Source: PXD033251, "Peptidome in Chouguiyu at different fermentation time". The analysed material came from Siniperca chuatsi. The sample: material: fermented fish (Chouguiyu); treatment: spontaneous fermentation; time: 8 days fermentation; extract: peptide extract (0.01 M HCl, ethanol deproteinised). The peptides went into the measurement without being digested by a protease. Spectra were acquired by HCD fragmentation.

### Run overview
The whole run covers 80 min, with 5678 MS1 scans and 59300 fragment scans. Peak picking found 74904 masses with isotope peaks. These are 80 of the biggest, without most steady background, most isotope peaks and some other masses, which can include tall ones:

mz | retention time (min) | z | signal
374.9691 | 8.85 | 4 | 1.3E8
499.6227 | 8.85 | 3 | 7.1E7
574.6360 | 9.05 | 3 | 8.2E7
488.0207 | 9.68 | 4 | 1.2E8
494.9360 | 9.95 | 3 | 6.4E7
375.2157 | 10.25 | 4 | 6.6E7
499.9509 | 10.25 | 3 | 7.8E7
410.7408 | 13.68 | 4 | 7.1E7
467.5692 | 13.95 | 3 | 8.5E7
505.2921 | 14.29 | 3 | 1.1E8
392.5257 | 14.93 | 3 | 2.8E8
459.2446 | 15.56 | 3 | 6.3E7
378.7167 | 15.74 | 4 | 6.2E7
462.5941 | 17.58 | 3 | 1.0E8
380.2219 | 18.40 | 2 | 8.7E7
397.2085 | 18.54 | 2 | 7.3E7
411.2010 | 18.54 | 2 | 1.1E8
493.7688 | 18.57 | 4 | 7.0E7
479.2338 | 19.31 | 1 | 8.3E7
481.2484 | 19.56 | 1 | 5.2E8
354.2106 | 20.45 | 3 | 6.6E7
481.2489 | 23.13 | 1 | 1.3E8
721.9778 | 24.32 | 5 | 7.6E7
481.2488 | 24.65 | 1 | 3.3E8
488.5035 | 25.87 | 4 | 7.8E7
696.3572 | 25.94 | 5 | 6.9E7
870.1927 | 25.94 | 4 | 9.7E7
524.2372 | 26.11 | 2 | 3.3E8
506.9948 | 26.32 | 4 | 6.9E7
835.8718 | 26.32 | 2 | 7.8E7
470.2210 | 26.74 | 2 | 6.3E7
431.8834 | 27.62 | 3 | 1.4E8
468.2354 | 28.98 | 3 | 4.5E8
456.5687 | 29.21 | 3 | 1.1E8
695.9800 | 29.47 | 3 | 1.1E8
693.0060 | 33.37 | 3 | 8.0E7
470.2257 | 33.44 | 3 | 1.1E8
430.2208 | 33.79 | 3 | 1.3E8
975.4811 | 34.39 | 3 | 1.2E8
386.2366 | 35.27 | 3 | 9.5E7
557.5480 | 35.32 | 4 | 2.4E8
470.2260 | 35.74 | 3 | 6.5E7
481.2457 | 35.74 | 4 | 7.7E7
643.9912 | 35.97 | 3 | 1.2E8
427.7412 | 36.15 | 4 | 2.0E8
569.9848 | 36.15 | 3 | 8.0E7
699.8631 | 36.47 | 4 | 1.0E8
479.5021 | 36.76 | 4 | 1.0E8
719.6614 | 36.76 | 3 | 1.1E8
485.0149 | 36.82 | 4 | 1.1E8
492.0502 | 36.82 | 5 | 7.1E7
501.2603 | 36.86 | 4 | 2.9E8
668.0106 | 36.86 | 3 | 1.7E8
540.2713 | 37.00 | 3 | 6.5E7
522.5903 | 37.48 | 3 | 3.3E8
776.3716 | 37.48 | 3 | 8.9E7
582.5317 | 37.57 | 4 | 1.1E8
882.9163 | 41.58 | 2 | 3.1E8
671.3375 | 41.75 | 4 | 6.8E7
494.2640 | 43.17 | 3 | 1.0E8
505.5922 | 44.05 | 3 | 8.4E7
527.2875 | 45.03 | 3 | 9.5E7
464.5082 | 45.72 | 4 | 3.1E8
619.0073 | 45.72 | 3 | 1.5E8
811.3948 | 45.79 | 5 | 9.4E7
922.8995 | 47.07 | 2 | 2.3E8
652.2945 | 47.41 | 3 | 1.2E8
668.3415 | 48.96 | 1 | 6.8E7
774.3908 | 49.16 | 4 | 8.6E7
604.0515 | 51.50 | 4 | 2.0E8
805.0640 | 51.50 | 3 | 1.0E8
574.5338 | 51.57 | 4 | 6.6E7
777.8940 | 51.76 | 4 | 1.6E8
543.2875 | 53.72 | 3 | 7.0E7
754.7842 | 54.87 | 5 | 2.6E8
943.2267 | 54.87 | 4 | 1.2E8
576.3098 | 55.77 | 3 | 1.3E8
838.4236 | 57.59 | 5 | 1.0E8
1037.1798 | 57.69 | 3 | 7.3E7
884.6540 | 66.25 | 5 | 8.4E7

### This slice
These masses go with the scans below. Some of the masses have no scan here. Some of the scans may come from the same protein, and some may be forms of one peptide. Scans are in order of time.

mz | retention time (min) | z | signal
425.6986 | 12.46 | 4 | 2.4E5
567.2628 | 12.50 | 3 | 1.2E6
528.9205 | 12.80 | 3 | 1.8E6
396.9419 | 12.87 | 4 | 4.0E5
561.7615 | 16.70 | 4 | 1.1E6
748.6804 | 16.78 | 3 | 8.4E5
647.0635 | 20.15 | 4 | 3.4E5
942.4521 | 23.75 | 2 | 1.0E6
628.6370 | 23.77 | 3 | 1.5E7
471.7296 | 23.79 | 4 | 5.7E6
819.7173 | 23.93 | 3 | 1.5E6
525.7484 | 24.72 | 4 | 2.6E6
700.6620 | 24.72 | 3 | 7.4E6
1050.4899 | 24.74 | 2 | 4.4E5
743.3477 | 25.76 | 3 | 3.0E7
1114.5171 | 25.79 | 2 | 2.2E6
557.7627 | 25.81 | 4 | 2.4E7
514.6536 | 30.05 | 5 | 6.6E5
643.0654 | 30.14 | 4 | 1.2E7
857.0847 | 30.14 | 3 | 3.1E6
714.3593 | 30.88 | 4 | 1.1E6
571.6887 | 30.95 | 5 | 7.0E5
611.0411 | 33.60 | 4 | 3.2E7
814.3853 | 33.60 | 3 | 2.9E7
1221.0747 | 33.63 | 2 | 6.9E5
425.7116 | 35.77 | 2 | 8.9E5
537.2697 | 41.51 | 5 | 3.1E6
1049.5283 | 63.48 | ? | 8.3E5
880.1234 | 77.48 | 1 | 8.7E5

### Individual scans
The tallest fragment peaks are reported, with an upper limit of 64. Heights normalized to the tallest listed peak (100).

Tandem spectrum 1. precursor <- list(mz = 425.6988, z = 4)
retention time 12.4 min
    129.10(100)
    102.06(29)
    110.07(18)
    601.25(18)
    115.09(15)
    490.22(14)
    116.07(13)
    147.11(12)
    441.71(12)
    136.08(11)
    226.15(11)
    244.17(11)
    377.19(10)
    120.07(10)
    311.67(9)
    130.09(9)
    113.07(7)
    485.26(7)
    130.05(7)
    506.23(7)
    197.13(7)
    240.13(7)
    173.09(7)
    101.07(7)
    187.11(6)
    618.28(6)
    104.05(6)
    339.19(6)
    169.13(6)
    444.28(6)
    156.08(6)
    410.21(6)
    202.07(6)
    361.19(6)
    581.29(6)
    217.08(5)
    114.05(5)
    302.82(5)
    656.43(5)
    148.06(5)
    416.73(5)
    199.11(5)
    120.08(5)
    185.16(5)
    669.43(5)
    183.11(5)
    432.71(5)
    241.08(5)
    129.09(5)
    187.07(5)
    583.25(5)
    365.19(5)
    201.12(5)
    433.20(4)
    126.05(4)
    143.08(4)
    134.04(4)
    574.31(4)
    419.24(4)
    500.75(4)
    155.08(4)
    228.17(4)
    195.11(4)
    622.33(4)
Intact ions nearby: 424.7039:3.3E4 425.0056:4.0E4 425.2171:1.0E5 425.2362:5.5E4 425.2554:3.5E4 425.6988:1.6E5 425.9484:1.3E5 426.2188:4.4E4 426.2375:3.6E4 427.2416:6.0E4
Fragment assignments: imm(E) (102.06), imm(H) (110.07), y5-NH3 (601.25), y4 (490.22), b7²⁺ (441.71), b6²⁺ (377.19), b5²⁺ (311.67), b8²⁺ (506.23), imm(Q) (101.07), y5 (618.28), imm(M) (104.05), y3 (361.19), b7-H2O²⁺ (432.71), y2-H2O (187.07), b7-NH3²⁺ (433.20), y1 (134.04), b2 (228.17), b5 (622.33)
Peptide call: KVQHEMEEAQERAD 99%

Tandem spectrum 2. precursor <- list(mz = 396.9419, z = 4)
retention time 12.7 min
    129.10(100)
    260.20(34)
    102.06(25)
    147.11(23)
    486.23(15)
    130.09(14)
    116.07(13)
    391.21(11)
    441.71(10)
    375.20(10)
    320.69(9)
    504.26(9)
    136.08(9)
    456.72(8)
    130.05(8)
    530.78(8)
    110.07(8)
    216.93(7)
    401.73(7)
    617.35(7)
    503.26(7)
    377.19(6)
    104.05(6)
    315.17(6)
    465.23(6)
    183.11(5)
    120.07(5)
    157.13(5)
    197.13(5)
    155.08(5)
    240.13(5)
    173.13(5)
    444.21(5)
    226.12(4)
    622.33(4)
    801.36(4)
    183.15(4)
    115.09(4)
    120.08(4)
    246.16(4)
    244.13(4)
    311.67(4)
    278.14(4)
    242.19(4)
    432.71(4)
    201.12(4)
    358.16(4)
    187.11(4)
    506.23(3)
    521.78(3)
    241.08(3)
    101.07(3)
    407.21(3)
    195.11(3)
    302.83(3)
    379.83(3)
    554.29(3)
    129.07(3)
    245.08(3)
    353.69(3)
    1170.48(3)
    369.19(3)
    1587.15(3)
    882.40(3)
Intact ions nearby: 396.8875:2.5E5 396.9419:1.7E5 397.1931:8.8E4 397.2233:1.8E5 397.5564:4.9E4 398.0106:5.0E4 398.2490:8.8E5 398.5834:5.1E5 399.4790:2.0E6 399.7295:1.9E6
Relative to scan 1, this peptide measures about 115.03 Da lighter. The peaks in common include scan 1's b5, b5²⁺, b6²⁺, b7²⁺ and b8²⁺. Shifted by that mass: that scan's y3 to 246.16 (y2 here), y4 to 375.20 (y3 here), y5 to 503.26 (y4 here).
Fragment assignments: imm(E) (102.06), y4-NH3 (486.23), b7²⁺ (441.71), y3 (375.20), imm(H) (110.07), y4 (503.26), b6²⁺ (377.19), imm(M) (104.05), b5 (622.33), y2 (246.16), b5²⁺ (311.67), b7-H2O²⁺ (432.71), b8²⁺ (506.23), imm(Q) (101.07)
Peptide call: KVQHEMEEAQERA 99%

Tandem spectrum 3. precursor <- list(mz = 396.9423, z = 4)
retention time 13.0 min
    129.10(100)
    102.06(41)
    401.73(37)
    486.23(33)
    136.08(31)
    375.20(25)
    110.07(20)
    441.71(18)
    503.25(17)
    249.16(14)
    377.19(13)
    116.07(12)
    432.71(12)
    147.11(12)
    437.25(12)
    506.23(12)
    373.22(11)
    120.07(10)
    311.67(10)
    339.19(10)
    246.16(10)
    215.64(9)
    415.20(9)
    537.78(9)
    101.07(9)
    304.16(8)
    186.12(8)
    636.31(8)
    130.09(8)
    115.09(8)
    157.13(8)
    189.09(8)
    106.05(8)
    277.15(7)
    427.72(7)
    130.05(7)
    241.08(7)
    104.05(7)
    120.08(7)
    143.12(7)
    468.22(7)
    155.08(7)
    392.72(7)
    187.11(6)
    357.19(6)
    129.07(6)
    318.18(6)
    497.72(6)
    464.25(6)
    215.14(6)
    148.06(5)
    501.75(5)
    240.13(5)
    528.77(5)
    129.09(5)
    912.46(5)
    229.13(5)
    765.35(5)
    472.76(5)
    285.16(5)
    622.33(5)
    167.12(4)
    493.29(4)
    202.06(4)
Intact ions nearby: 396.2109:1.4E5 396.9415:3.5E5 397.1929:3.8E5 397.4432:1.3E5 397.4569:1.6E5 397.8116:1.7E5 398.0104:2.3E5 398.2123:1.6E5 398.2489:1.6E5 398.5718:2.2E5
The same precursor as scan 2 and at about the same time. Shared peaks include that scan's b5, b5²⁺, b6²⁺, b7²⁺, b8²⁺, y2, y3 and y4.
Fragment assignments: imm(E) (102.06), y3 (375.20), imm(H) (110.07), b7²⁺ (441.71), y4 (503.25), b6²⁺ (377.19), b7-H2O²⁺ (432.71), b8²⁺ (506.23), b5²⁺ (311.67), y2 (246.16), imm(Q) (101.07), imm(M) (104.05), y3-H2O (357.19), b8-NH3²⁺ (497.72), y2-NH3 (229.13), b5 (622.33), b4 (493.29)
Peptide call: KVQHEMEEAQERA 99%

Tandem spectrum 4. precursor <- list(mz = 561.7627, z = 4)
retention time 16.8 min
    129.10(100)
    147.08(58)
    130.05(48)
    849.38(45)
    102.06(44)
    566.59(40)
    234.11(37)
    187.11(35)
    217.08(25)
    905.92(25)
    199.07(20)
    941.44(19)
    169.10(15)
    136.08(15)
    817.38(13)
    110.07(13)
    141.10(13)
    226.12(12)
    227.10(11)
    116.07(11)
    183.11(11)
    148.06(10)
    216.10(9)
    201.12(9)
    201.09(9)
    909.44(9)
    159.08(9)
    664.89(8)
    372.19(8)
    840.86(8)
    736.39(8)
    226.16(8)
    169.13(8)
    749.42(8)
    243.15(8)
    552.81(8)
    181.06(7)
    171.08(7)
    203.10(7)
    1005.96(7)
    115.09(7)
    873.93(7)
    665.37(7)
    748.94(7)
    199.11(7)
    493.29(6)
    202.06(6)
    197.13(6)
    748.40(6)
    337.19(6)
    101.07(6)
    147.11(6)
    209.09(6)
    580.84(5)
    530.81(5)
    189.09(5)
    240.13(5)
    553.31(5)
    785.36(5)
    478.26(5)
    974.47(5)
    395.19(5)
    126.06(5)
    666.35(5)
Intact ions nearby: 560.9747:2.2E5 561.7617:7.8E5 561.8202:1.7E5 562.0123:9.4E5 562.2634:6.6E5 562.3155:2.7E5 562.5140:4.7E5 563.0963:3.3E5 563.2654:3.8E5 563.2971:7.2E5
Fragment assignments: y1 (147.08), y1-NH3 (130.05), b14²⁺ (849.38), imm(E) (102.06), b14³⁺ (566.59), y2 (234.11), y2-NH3 (217.08), b15²⁺ (905.92), b16²⁺ (941.44), imm(H) (110.07), y2-H2O (216.10), b14-NH3²⁺ (840.86), b17²⁺ (1005.96), b4 (493.29), imm(Q) (101.07)
Peptide call: KVQHEM[+15.9949]EEAQERADIAESQ 90%

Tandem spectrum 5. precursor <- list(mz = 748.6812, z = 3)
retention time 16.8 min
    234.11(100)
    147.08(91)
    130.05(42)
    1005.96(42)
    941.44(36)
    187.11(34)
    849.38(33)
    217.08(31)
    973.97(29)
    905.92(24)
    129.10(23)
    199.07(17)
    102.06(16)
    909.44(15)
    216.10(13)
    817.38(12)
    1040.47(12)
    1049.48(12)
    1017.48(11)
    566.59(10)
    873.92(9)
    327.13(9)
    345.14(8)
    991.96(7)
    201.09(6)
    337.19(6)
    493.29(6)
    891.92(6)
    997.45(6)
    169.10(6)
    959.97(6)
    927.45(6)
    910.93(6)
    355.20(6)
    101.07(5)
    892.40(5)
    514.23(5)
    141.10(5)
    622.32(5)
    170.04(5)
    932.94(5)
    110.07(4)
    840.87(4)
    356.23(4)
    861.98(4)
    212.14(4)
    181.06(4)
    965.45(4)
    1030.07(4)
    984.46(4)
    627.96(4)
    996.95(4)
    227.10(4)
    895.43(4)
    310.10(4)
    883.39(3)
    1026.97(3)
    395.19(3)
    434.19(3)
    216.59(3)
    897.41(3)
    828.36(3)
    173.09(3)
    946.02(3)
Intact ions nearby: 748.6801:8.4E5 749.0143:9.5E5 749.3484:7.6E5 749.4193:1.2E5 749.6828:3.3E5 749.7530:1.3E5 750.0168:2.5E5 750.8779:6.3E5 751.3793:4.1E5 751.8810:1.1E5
The same neutral mass as scan 4, in a different charge state and at about the same time. Recurring here: scan 4's b4, b14²⁺, b15²⁺, b16²⁺, b17²⁺, y1 and y2.
Fragment assignments: y2 (234.11), y1 (147.08), y1-NH3 (130.05), b17²⁺ (1005.96), b16²⁺ (941.44), b14²⁺ (849.38), y2-NH3 (217.08), b15²⁺ (905.92), imm(E) (102.06), y2-H2O (216.10), b18-H2O²⁺ (1040.47), b18²⁺ (1049.48), y3-H2O (345.14), EA internal (201.09), b4 (493.29), b17-NH3²⁺ (997.45), imm(Q) (101.07), b8²⁺ (514.23), b16-NH3²⁺ (932.94), imm(H) (110.07), b14-NH3²⁺ (840.87), b3 (356.23), y4 (434.19), b15-NH3²⁺ (897.41), EA-CO internal (173.09)
Peptide call: KVQHEM[+15.9949]EEAQERADIAESQ 99%

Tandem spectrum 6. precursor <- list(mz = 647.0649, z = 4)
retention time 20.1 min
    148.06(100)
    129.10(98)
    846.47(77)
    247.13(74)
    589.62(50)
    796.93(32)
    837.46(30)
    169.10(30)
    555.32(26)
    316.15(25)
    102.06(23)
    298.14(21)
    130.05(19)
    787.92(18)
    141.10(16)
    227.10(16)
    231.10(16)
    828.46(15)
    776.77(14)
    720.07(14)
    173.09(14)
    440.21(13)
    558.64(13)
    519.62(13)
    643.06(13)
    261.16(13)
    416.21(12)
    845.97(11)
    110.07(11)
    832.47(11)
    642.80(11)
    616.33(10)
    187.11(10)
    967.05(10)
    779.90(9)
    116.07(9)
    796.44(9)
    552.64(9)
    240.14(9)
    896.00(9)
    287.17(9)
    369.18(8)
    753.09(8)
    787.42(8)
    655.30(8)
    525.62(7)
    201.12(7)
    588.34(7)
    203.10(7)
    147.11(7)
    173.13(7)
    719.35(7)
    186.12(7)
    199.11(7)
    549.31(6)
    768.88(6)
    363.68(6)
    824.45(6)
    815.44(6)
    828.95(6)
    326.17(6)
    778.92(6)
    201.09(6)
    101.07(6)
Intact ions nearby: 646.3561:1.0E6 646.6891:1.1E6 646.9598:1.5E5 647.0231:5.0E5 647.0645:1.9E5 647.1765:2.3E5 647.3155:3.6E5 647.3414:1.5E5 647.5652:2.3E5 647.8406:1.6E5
Fragment assignments: y1-H2O (129.10), imm(E) (102.06), precursor-NH3⁴⁺+i (643.06), y2 (261.16), imm(H) (110.07), precursor-NH3⁴⁺ (642.80), y14²⁺ (779.90), y17³⁺ (655.30), y1 (147.11), imm(Q) (101.07)
Peptide call: KVQHEM[+15.9949]EEAQERADIAESQVNK 60%; alternatively none of these 40%

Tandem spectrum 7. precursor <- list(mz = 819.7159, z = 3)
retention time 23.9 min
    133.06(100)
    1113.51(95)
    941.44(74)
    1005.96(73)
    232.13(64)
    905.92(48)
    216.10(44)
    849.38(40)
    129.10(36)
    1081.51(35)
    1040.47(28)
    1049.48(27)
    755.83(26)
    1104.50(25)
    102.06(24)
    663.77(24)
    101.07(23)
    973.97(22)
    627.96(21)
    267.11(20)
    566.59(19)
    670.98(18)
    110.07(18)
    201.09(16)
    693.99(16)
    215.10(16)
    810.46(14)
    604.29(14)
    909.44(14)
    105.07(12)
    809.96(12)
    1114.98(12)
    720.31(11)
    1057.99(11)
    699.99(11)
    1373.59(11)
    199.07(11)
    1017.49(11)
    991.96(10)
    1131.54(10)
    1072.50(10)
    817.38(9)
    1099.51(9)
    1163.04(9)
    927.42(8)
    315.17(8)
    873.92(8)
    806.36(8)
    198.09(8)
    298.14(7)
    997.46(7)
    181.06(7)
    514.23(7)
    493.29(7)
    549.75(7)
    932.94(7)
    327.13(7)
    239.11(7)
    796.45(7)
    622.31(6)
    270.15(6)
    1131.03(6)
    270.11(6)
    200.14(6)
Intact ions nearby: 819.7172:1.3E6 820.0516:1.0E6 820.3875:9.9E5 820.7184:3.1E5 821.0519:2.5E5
Relative to scan 5, this peptide measures about 213.10 Da heavier. Recurring here: scan 5's b4, b8²⁺, b14²⁺, b15²⁺, b16²⁺, b17²⁺ and b18²⁺.
Fragment assignments: y1 (133.06), b19²⁺ (1113.51), b16²⁺ (941.44), b17²⁺ (1005.96), y2 (232.13), b15²⁺ (905.92), SQ internal (216.10), b14²⁺ (849.38), b18-H2O²⁺ (1040.47), b18²⁺ (1049.48), b19-H2O²⁺ (1104.50), imm(E) (102.06), imm(Q) (101.07), HE internal (267.11), imm(H) (110.07), EA internal (201.09), y2-NH3 (215.10), b20²⁺ (1163.04), SQV internal (315.17), SQ-H2O internal (198.09), b8²⁺ (514.23), b4 (493.29), b9²⁺ (549.75), b16-NH3²⁺ (932.94), HE-CO internal (239.11)
Peptide call: KVQHEM[+15.9949]EEAQERADIAESQVN 99%

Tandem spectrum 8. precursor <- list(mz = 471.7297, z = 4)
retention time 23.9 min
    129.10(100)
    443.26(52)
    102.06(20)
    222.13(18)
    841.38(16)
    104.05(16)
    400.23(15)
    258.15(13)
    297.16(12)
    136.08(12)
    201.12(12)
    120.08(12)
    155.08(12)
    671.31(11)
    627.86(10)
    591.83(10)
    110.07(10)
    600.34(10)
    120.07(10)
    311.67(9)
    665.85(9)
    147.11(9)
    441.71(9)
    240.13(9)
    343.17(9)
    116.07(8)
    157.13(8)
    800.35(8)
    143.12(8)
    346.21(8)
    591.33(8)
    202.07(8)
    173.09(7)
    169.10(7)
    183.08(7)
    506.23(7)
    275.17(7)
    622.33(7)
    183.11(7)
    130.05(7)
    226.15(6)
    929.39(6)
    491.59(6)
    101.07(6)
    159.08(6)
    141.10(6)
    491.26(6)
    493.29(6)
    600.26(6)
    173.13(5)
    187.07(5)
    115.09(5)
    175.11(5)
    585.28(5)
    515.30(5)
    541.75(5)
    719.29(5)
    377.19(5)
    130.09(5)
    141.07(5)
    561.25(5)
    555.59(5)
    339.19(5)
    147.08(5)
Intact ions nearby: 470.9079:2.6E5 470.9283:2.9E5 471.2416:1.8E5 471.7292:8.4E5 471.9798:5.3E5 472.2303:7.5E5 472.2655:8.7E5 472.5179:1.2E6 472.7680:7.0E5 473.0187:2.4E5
Against scan 1, the neutral mass is about 184.12 Da heavier. Recurring here: that scan's b5, b5²⁺, b6²⁺, b7²⁺ and b8²⁺.
Fragment assignments: imm(E) (102.06), b14²⁺ (841.38), imm(M) (104.05), imm(H) (110.07), b5²⁺ (311.67), b7²⁺ (441.71), b8²⁺ (506.23), b5 (622.33), imm(Q) (101.07), b4 (493.29), b9²⁺ (541.75), b6²⁺ (377.19), b14³⁺ (561.25)
Peptide call: KVQHEMEEAQERADIA 90%

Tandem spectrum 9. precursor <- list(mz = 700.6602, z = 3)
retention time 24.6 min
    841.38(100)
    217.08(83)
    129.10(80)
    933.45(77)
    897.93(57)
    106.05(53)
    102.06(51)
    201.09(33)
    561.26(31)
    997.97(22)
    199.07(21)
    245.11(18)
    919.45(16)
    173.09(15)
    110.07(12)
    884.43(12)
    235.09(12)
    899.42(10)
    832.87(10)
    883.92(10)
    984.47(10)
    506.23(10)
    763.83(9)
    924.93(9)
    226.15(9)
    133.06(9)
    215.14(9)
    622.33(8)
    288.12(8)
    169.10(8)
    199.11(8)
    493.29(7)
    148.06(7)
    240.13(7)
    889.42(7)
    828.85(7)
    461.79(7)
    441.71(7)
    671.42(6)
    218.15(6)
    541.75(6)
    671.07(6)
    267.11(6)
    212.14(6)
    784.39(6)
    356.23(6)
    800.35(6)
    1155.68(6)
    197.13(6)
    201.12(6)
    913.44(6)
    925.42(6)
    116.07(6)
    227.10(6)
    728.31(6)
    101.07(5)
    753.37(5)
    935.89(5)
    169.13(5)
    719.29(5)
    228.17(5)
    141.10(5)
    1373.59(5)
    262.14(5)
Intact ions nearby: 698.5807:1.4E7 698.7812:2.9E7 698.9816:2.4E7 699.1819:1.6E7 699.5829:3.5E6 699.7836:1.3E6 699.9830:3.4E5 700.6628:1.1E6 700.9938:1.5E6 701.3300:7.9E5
Relative to scan 8, the neutral mass is about 216.07 Da heavier. Shared peaks include that scan's b4, b5, b7²⁺, b8²⁺, b9²⁺ and b14²⁺.
Fragment assignments: b14²⁺ (841.38), y2-H2O (217.08), b16²⁺ (933.45), b15²⁺ (897.93), y1 (106.05), imm(E) (102.06), EA internal (201.09), b17²⁺ (997.97), EA-CO internal (173.09), imm(H) (110.07), y2 (235.09), b14-NH3²⁺ (832.87), b8²⁺ (506.23), b16-NH3²⁺ (924.93), b5 (622.33), y3-H2O (288.12), b4 (493.29), b15-NH3²⁺ (889.42), b7²⁺ (441.71), b9²⁺ (541.75), HE internal (267.11), b3 (356.23), imm(Q) (101.07), b6 (753.37), b2 (228.17)
Peptide call: KVQHEMEEAQERADIAES 99%

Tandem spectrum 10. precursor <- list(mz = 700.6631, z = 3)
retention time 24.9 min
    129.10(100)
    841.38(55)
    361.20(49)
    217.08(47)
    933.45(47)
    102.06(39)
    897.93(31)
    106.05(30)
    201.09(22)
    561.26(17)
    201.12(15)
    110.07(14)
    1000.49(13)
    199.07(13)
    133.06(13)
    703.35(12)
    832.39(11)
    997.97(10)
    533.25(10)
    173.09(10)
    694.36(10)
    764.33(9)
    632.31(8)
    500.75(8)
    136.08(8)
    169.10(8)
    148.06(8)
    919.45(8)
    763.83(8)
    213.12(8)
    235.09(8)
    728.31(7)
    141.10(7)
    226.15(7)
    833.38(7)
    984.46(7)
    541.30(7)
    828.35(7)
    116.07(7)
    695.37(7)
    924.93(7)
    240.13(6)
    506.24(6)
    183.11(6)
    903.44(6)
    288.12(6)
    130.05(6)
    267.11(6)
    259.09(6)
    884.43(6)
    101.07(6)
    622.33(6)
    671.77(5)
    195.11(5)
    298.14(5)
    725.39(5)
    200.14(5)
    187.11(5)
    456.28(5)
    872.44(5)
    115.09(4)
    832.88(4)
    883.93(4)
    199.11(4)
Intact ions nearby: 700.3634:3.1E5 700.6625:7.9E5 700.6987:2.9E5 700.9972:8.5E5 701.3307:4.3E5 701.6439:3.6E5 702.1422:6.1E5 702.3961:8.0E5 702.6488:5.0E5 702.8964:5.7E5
Same precursor as scan 9 and at about the same time. The peaks in common include that scan's b5, b8²⁺, b14²⁺, b15²⁺, b16²⁺, b17²⁺, y1 and y2.
Fragment assignments: b14²⁺ (841.38), y2-H2O (217.08), b16²⁺ (933.45), imm(E) (102.06), b15²⁺ (897.93), y1 (106.05), imm(H) (110.07), y9-H2O (1000.49), b17²⁺ (997.97), b9-NH3²⁺ (533.25), y2 (235.09), b14-NH3²⁺+i (833.38), b16-NH3²⁺ (924.93), b8²⁺ (506.24), y3-H2O (288.12), imm(Q) (101.07), b5 (622.33), b14-NH3²⁺ (832.88)
Peptide call: KVQHEMEEAQERADIAES 90%

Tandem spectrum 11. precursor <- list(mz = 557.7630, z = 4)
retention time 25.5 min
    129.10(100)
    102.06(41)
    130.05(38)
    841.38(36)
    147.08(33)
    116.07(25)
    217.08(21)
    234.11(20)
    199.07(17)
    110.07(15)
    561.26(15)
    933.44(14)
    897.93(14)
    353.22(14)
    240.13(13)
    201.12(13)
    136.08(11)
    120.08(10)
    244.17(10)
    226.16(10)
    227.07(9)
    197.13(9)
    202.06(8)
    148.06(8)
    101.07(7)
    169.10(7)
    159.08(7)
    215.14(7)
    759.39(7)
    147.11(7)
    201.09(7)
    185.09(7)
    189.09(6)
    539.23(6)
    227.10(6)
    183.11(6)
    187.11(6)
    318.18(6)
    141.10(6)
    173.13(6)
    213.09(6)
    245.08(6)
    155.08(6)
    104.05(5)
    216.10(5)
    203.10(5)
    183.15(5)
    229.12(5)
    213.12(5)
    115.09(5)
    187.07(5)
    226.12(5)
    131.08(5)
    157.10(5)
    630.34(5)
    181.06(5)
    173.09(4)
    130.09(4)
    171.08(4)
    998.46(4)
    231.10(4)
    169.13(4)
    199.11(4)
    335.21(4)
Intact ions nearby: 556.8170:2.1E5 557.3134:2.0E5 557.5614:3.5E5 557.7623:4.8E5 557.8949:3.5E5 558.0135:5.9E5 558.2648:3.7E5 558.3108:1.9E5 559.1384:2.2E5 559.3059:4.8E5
Against scan 4, the neutral mass is about 16.00 Da lighter. Recurring here: that scan's y1 and y2. Shifted by that mass, divided by the ion's charge: that scan's b14²⁺ to 841.38, b14³⁺ to 561.26, b15²⁺ to 897.93, b16²⁺ to 933.44.
Fragment assignments: imm(E) (102.06), y1-NH3 (130.05), b14²⁺ (841.38), y1 (147.08), y2-NH3 (217.08), y2 (234.11), imm(H) (110.07), b14³⁺ (561.26), b16²⁺ (933.44), b15²⁺ (897.93), imm(Q) (101.07), imm(M) (104.05), y2-H2O (216.10)
Peptide call: KVQHEMEEAQERADIAESQ 90%

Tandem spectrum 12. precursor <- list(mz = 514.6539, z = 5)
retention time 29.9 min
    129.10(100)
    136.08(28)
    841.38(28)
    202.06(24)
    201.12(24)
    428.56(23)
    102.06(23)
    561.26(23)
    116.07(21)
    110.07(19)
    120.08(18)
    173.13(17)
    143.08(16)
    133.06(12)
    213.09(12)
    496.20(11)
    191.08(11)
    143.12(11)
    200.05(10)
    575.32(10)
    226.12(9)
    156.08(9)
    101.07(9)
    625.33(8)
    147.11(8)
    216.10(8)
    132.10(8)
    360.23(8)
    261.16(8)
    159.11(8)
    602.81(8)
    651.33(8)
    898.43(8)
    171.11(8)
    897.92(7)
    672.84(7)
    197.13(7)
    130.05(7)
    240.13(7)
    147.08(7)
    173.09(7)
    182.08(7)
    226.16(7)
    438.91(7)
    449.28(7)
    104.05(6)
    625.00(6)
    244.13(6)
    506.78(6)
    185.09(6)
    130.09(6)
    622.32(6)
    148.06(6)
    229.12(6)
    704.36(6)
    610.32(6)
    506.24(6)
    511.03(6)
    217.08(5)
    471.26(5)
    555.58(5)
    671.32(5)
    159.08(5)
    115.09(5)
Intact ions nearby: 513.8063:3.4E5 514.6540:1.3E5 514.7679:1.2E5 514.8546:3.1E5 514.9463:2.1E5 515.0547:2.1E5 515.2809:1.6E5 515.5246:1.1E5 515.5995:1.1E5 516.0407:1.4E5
Against scan 11, this peptide measures about 341.21 Da heavier. The peaks in common include scan 11's b14²⁺, b14³⁺ and b15²⁺. Moved by the same mass: that scan's y2 to 575.32 (y5 here).
Fragment assignments: y1-H2O (129.10), b14²⁺ (841.38), imm(E) (102.06), b14³⁺ (561.26), imm(H) (110.07), y5 (575.32), imm(Q) (101.07), y1 (147.11), y3 (360.23), y2 (261.16), b15²⁺ (897.92), imm(M) (104.05), y2-NH3 (244.13), y1-NH3 (130.09), b5 (622.32), y6 (704.36), y4-NH3 (471.26)
Peptide call: KVQHEMEEAQERADIAESQVNK 90%

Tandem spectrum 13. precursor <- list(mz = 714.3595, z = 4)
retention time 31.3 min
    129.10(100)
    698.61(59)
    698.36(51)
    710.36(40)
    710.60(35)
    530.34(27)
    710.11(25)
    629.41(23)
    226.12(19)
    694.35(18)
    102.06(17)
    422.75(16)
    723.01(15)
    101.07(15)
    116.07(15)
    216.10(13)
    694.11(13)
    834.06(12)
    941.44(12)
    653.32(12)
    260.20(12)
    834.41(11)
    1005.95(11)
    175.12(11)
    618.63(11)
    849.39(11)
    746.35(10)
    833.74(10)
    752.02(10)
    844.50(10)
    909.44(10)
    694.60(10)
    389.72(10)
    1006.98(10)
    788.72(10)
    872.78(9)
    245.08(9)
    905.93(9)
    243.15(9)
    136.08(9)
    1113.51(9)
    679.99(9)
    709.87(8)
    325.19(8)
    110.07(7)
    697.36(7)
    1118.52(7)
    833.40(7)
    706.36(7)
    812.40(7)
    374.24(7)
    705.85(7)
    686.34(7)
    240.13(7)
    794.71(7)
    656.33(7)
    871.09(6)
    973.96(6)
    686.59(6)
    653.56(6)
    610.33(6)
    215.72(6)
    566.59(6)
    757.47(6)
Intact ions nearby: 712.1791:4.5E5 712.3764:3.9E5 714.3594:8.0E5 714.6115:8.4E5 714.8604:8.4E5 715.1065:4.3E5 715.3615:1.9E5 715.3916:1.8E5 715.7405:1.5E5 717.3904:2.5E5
Compared with scan 7, the neutral mass is about 397.28 Da heavier. Recurring here: that scan's b14²⁺, b15²⁺, b16²⁺, b17²⁺ and b19²⁺. Moved by the same mass: that scan's y1 to 530.34 (y4 here), y2 to 629.41 (y5 here).
Fragment assignments: precursor-CH4SO⁴⁺+i (698.61), precursor-CH4SO⁴⁺ (698.36), precursor-NH3⁴⁺+i (710.36), precursor-NH3⁴⁺+2i (710.60), y4 (530.34), precursor-NH3⁴⁺ (710.11), y5 (629.41), imm(E) (102.06), y7²⁺ (422.75), imm(Q) (101.07), b16²⁺ (941.44), b7-CH4SO (834.41), b17²⁺ (1005.95), y1 (175.12), b14²⁺ (849.39), y21³⁺ (833.74), y7 (844.50), y23³⁺ (909.44), b15²⁺ (905.93), b19²⁺ (1113.51), imm(H) (110.07), b14³⁺ (566.59), y6 (757.47)
Peptide call: KVQHEM[+15.9949]EEAQERADIAESQVNKLR 90%

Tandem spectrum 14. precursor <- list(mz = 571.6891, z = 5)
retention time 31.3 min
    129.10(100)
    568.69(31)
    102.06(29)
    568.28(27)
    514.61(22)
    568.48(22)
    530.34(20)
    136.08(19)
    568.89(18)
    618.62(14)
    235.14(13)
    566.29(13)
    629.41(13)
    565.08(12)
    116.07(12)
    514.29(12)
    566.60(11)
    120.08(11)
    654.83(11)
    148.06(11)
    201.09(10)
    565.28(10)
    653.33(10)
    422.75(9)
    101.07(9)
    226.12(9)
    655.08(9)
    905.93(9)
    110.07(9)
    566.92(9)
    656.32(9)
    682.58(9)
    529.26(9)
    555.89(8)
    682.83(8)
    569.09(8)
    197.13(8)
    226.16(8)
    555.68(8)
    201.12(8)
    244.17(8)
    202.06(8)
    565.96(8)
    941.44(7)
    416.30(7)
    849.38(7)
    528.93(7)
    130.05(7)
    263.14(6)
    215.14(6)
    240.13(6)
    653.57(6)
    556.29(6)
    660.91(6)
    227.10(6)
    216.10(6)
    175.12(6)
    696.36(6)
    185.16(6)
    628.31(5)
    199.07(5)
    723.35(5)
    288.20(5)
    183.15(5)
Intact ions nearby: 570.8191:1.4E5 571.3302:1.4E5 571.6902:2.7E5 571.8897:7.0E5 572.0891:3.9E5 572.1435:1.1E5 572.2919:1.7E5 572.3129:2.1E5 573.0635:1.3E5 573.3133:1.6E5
The same neutral mass as scan 13, at another charge and at about the same time. Recurring here: scan 13's b14²⁺, b15²⁺, b16²⁺, y1, y4, y5 and y7²⁺.
Fragment assignments: precursor-NH3⁵⁺+2i (568.69), imm(E) (102.06), precursor-NH3⁵⁺ (568.28), precursor-NH3⁵⁺+i (568.48), y4 (530.34), precursor-NH3⁵⁺+3i (568.89), y5 (629.41), y9-NH3²⁺ (514.29), y7²⁺ (422.75), imm(Q) (101.07), b15²⁺ (905.93), imm(H) (110.07), b16²⁺ (941.44), y3 (416.30), b14²⁺ (849.38), y1 (175.12), y2 (288.20)
Peptide call: KVQHEM[+15.9949]EEAQERADIAESQVNKLR 90%

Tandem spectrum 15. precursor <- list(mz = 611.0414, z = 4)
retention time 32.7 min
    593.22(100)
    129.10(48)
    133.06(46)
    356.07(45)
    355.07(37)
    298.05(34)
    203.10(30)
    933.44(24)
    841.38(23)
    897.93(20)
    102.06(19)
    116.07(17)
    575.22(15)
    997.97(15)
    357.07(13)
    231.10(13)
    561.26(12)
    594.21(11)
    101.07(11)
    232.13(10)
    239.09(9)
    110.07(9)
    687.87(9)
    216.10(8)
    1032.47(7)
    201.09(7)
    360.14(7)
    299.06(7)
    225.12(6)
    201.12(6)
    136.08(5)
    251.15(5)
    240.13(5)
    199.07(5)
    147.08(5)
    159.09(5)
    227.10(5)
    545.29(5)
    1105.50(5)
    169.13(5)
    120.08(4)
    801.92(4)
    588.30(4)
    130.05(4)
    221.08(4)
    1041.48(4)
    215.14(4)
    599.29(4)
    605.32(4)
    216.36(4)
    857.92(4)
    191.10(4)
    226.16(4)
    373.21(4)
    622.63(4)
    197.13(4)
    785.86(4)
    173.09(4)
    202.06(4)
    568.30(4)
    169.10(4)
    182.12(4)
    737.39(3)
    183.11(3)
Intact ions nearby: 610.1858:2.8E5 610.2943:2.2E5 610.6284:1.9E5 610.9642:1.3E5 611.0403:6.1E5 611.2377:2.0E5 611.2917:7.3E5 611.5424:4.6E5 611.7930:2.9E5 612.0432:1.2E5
Against scan 7, this peptide measures about 15.99 Da lighter. The peaks in common include scan 7's y1 and y2. Moved by the same mass, divided by the ion's charge: that scan's b14²⁺ to 841.38, b15²⁺ to 897.93, b16²⁺ to 933.44, b17²⁺ to 997.97, b18²⁺ to 1041.48.
Fragment assignments: y1 (133.06), b16²⁺ (933.44), b14²⁺ (841.38), b15²⁺ (897.93), imm(E) (102.06), b17²⁺ (997.97), b14³⁺ (561.26), imm(Q) (101.07), y2 (232.13), imm(H) (110.07), b18-H2O²⁺ (1032.47), b19²⁺ (1105.50), b18²⁺ (1041.48), b16³⁺ (622.63)
Peptide call: KVQHEMEEAQERADIAESQVN 90%

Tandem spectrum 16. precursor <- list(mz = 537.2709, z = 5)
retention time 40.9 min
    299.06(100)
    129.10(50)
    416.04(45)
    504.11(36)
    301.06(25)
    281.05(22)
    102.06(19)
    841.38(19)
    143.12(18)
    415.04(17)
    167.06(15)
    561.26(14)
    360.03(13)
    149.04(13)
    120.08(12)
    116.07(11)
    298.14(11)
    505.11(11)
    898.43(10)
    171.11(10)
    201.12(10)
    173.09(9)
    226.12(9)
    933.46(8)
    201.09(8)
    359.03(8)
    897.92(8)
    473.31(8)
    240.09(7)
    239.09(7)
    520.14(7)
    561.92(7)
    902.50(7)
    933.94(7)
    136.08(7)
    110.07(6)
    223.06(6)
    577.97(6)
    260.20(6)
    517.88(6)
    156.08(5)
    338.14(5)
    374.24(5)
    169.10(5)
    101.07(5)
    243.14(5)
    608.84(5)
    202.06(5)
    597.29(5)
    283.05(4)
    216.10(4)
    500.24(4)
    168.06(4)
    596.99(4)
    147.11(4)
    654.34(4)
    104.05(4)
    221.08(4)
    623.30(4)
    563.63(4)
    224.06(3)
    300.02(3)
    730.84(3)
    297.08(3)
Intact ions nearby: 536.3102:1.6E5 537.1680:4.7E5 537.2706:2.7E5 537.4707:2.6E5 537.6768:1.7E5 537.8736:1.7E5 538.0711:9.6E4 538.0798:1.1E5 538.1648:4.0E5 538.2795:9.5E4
Compared with scan 12, this peptide measures about 113.09 Da heavier. Recurring here: that scan's b14²⁺, b14³⁺ and b15²⁺. Moved by the same mass: that scan's y1 to 260.20 (y2 here), y2 to 374.24 (y3 here), y3 to 473.31 (y4 here).
Fragment assignments: imm(E) (102.06), b14²⁺ (841.38), b14³⁺ (561.26), b15²⁺+i (898.43), b15²⁺ (897.92), y4 (473.31), imm(H) (110.07), y2 (260.20), y3 (374.24), imm(Q) (101.07), imm(M) (104.05)
Peptide call: KVQHEMEEAQERADIAESQVNKL 90%

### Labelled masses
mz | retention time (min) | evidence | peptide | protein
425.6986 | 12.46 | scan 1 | KVQHEMEEAQERAD | Fast skeletal muscle myosin heavy chain isoform 3 (G0YU50)
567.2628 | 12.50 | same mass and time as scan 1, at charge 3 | KVQHEMEEAQERAD | Fast skeletal muscle myosin heavy chain isoform 3 (G0YU50)
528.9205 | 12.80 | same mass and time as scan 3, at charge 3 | KVQHEMEEAQERA | Fast skeletal muscle myosin heavy chain isoform 3 (G0YU50)
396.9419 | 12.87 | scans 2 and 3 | KVQHEMEEAQERA | Fast skeletal muscle myosin heavy chain isoform 3 (G0YU50)
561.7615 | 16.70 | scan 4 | KVQHEM[+15.9949]EEAQERADIAESQ | Fast skeletal muscle myosin heavy chain isoform 3 (G0YU50)
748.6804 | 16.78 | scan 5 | KVQHEM[+15.9949]EEAQERADIAESQ | Fast skeletal muscle myosin heavy chain isoform 3 (G0YU50)
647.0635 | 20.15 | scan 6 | KVQHEM[+15.9949]EEAQERADIAESQVNK (uncertain) | Fast skeletal muscle myosin heavy chain isoform 3 (G0YU50), if the peptide is right
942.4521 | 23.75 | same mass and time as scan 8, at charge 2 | KVQHEMEEAQERADIA | Fast skeletal muscle myosin heavy chain isoform 3 (G0YU50)
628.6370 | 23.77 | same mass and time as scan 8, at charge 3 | KVQHEMEEAQERADIA | Fast skeletal muscle myosin heavy chain isoform 3 (G0YU50)
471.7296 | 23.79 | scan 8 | KVQHEMEEAQERADIA | Fast skeletal muscle myosin heavy chain isoform 3 (G0YU50)
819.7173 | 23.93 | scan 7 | KVQHEM[+15.9949]EEAQERADIAESQVN | Fast skeletal muscle myosin heavy chain isoform 3 (G0YU50)
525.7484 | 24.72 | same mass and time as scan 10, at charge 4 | KVQHEMEEAQERADIAES | Fast skeletal muscle myosin heavy chain isoform 3 (G0YU50)
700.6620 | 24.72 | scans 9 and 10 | KVQHEMEEAQERADIAES | Fast skeletal muscle myosin heavy chain isoform 3 (G0YU50)
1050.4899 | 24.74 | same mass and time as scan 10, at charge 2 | KVQHEMEEAQERADIAES | Fast skeletal muscle myosin heavy chain isoform 3 (G0YU50)
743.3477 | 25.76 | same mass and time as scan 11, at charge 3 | KVQHEMEEAQERADIAESQ | Fast skeletal muscle myosin heavy chain isoform 3 (G0YU50)
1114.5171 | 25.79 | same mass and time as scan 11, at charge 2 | KVQHEMEEAQERADIAESQ | Fast skeletal muscle myosin heavy chain isoform 3 (G0YU50)
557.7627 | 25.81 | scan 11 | KVQHEMEEAQERADIAESQ | Fast skeletal muscle myosin heavy chain isoform 3 (G0YU50)
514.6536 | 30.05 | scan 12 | KVQHEMEEAQERADIAESQVNK | Fast skeletal muscle myosin heavy chain isoform 3 (G0YU50)
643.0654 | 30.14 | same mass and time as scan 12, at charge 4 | KVQHEMEEAQERADIAESQVNK | Fast skeletal muscle myosin heavy chain isoform 3 (G0YU50)
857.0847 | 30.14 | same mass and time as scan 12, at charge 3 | KVQHEMEEAQERADIAESQVNK | Fast skeletal muscle myosin heavy chain isoform 3 (G0YU50)
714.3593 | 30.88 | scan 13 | KVQHEM[+15.9949]EEAQERADIAESQVNKLR | Fast skeletal muscle myosin heavy chain isoform 3 (G0YU50)
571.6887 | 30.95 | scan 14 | KVQHEM[+15.9949]EEAQERADIAESQVNKLR | Fast skeletal muscle myosin heavy chain isoform 3 (G0YU50)
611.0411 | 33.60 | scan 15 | KVQHEMEEAQERADIAESQVN | Fast skeletal muscle myosin heavy chain isoform 3 (G0YU50)
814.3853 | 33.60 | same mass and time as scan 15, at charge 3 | KVQHEMEEAQERADIAESQVN | Fast skeletal muscle myosin heavy chain isoform 3 (G0YU50)
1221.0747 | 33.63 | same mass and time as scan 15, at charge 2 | KVQHEMEEAQERADIAESQVN | Fast skeletal muscle myosin heavy chain isoform 3 (G0YU50)
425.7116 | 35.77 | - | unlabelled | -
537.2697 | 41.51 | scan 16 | KVQHEMEEAQERADIAESQVNKL | Fast skeletal muscle myosin heavy chain isoform 3 (G0YU50)
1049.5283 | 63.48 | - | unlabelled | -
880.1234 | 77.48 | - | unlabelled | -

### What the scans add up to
- Scans 1, 2, 3, 4, 5, 7, 8, 9, 10, 11, 12, 13, 14, 15 and 16: 9 peptides of Fast skeletal muscle myosin heavy chain isoform 3 (G0YU50, Siniperca chuatsi). These scans cover residues 1901-1924 of its 1937 residues. Scan 6 may belong here too.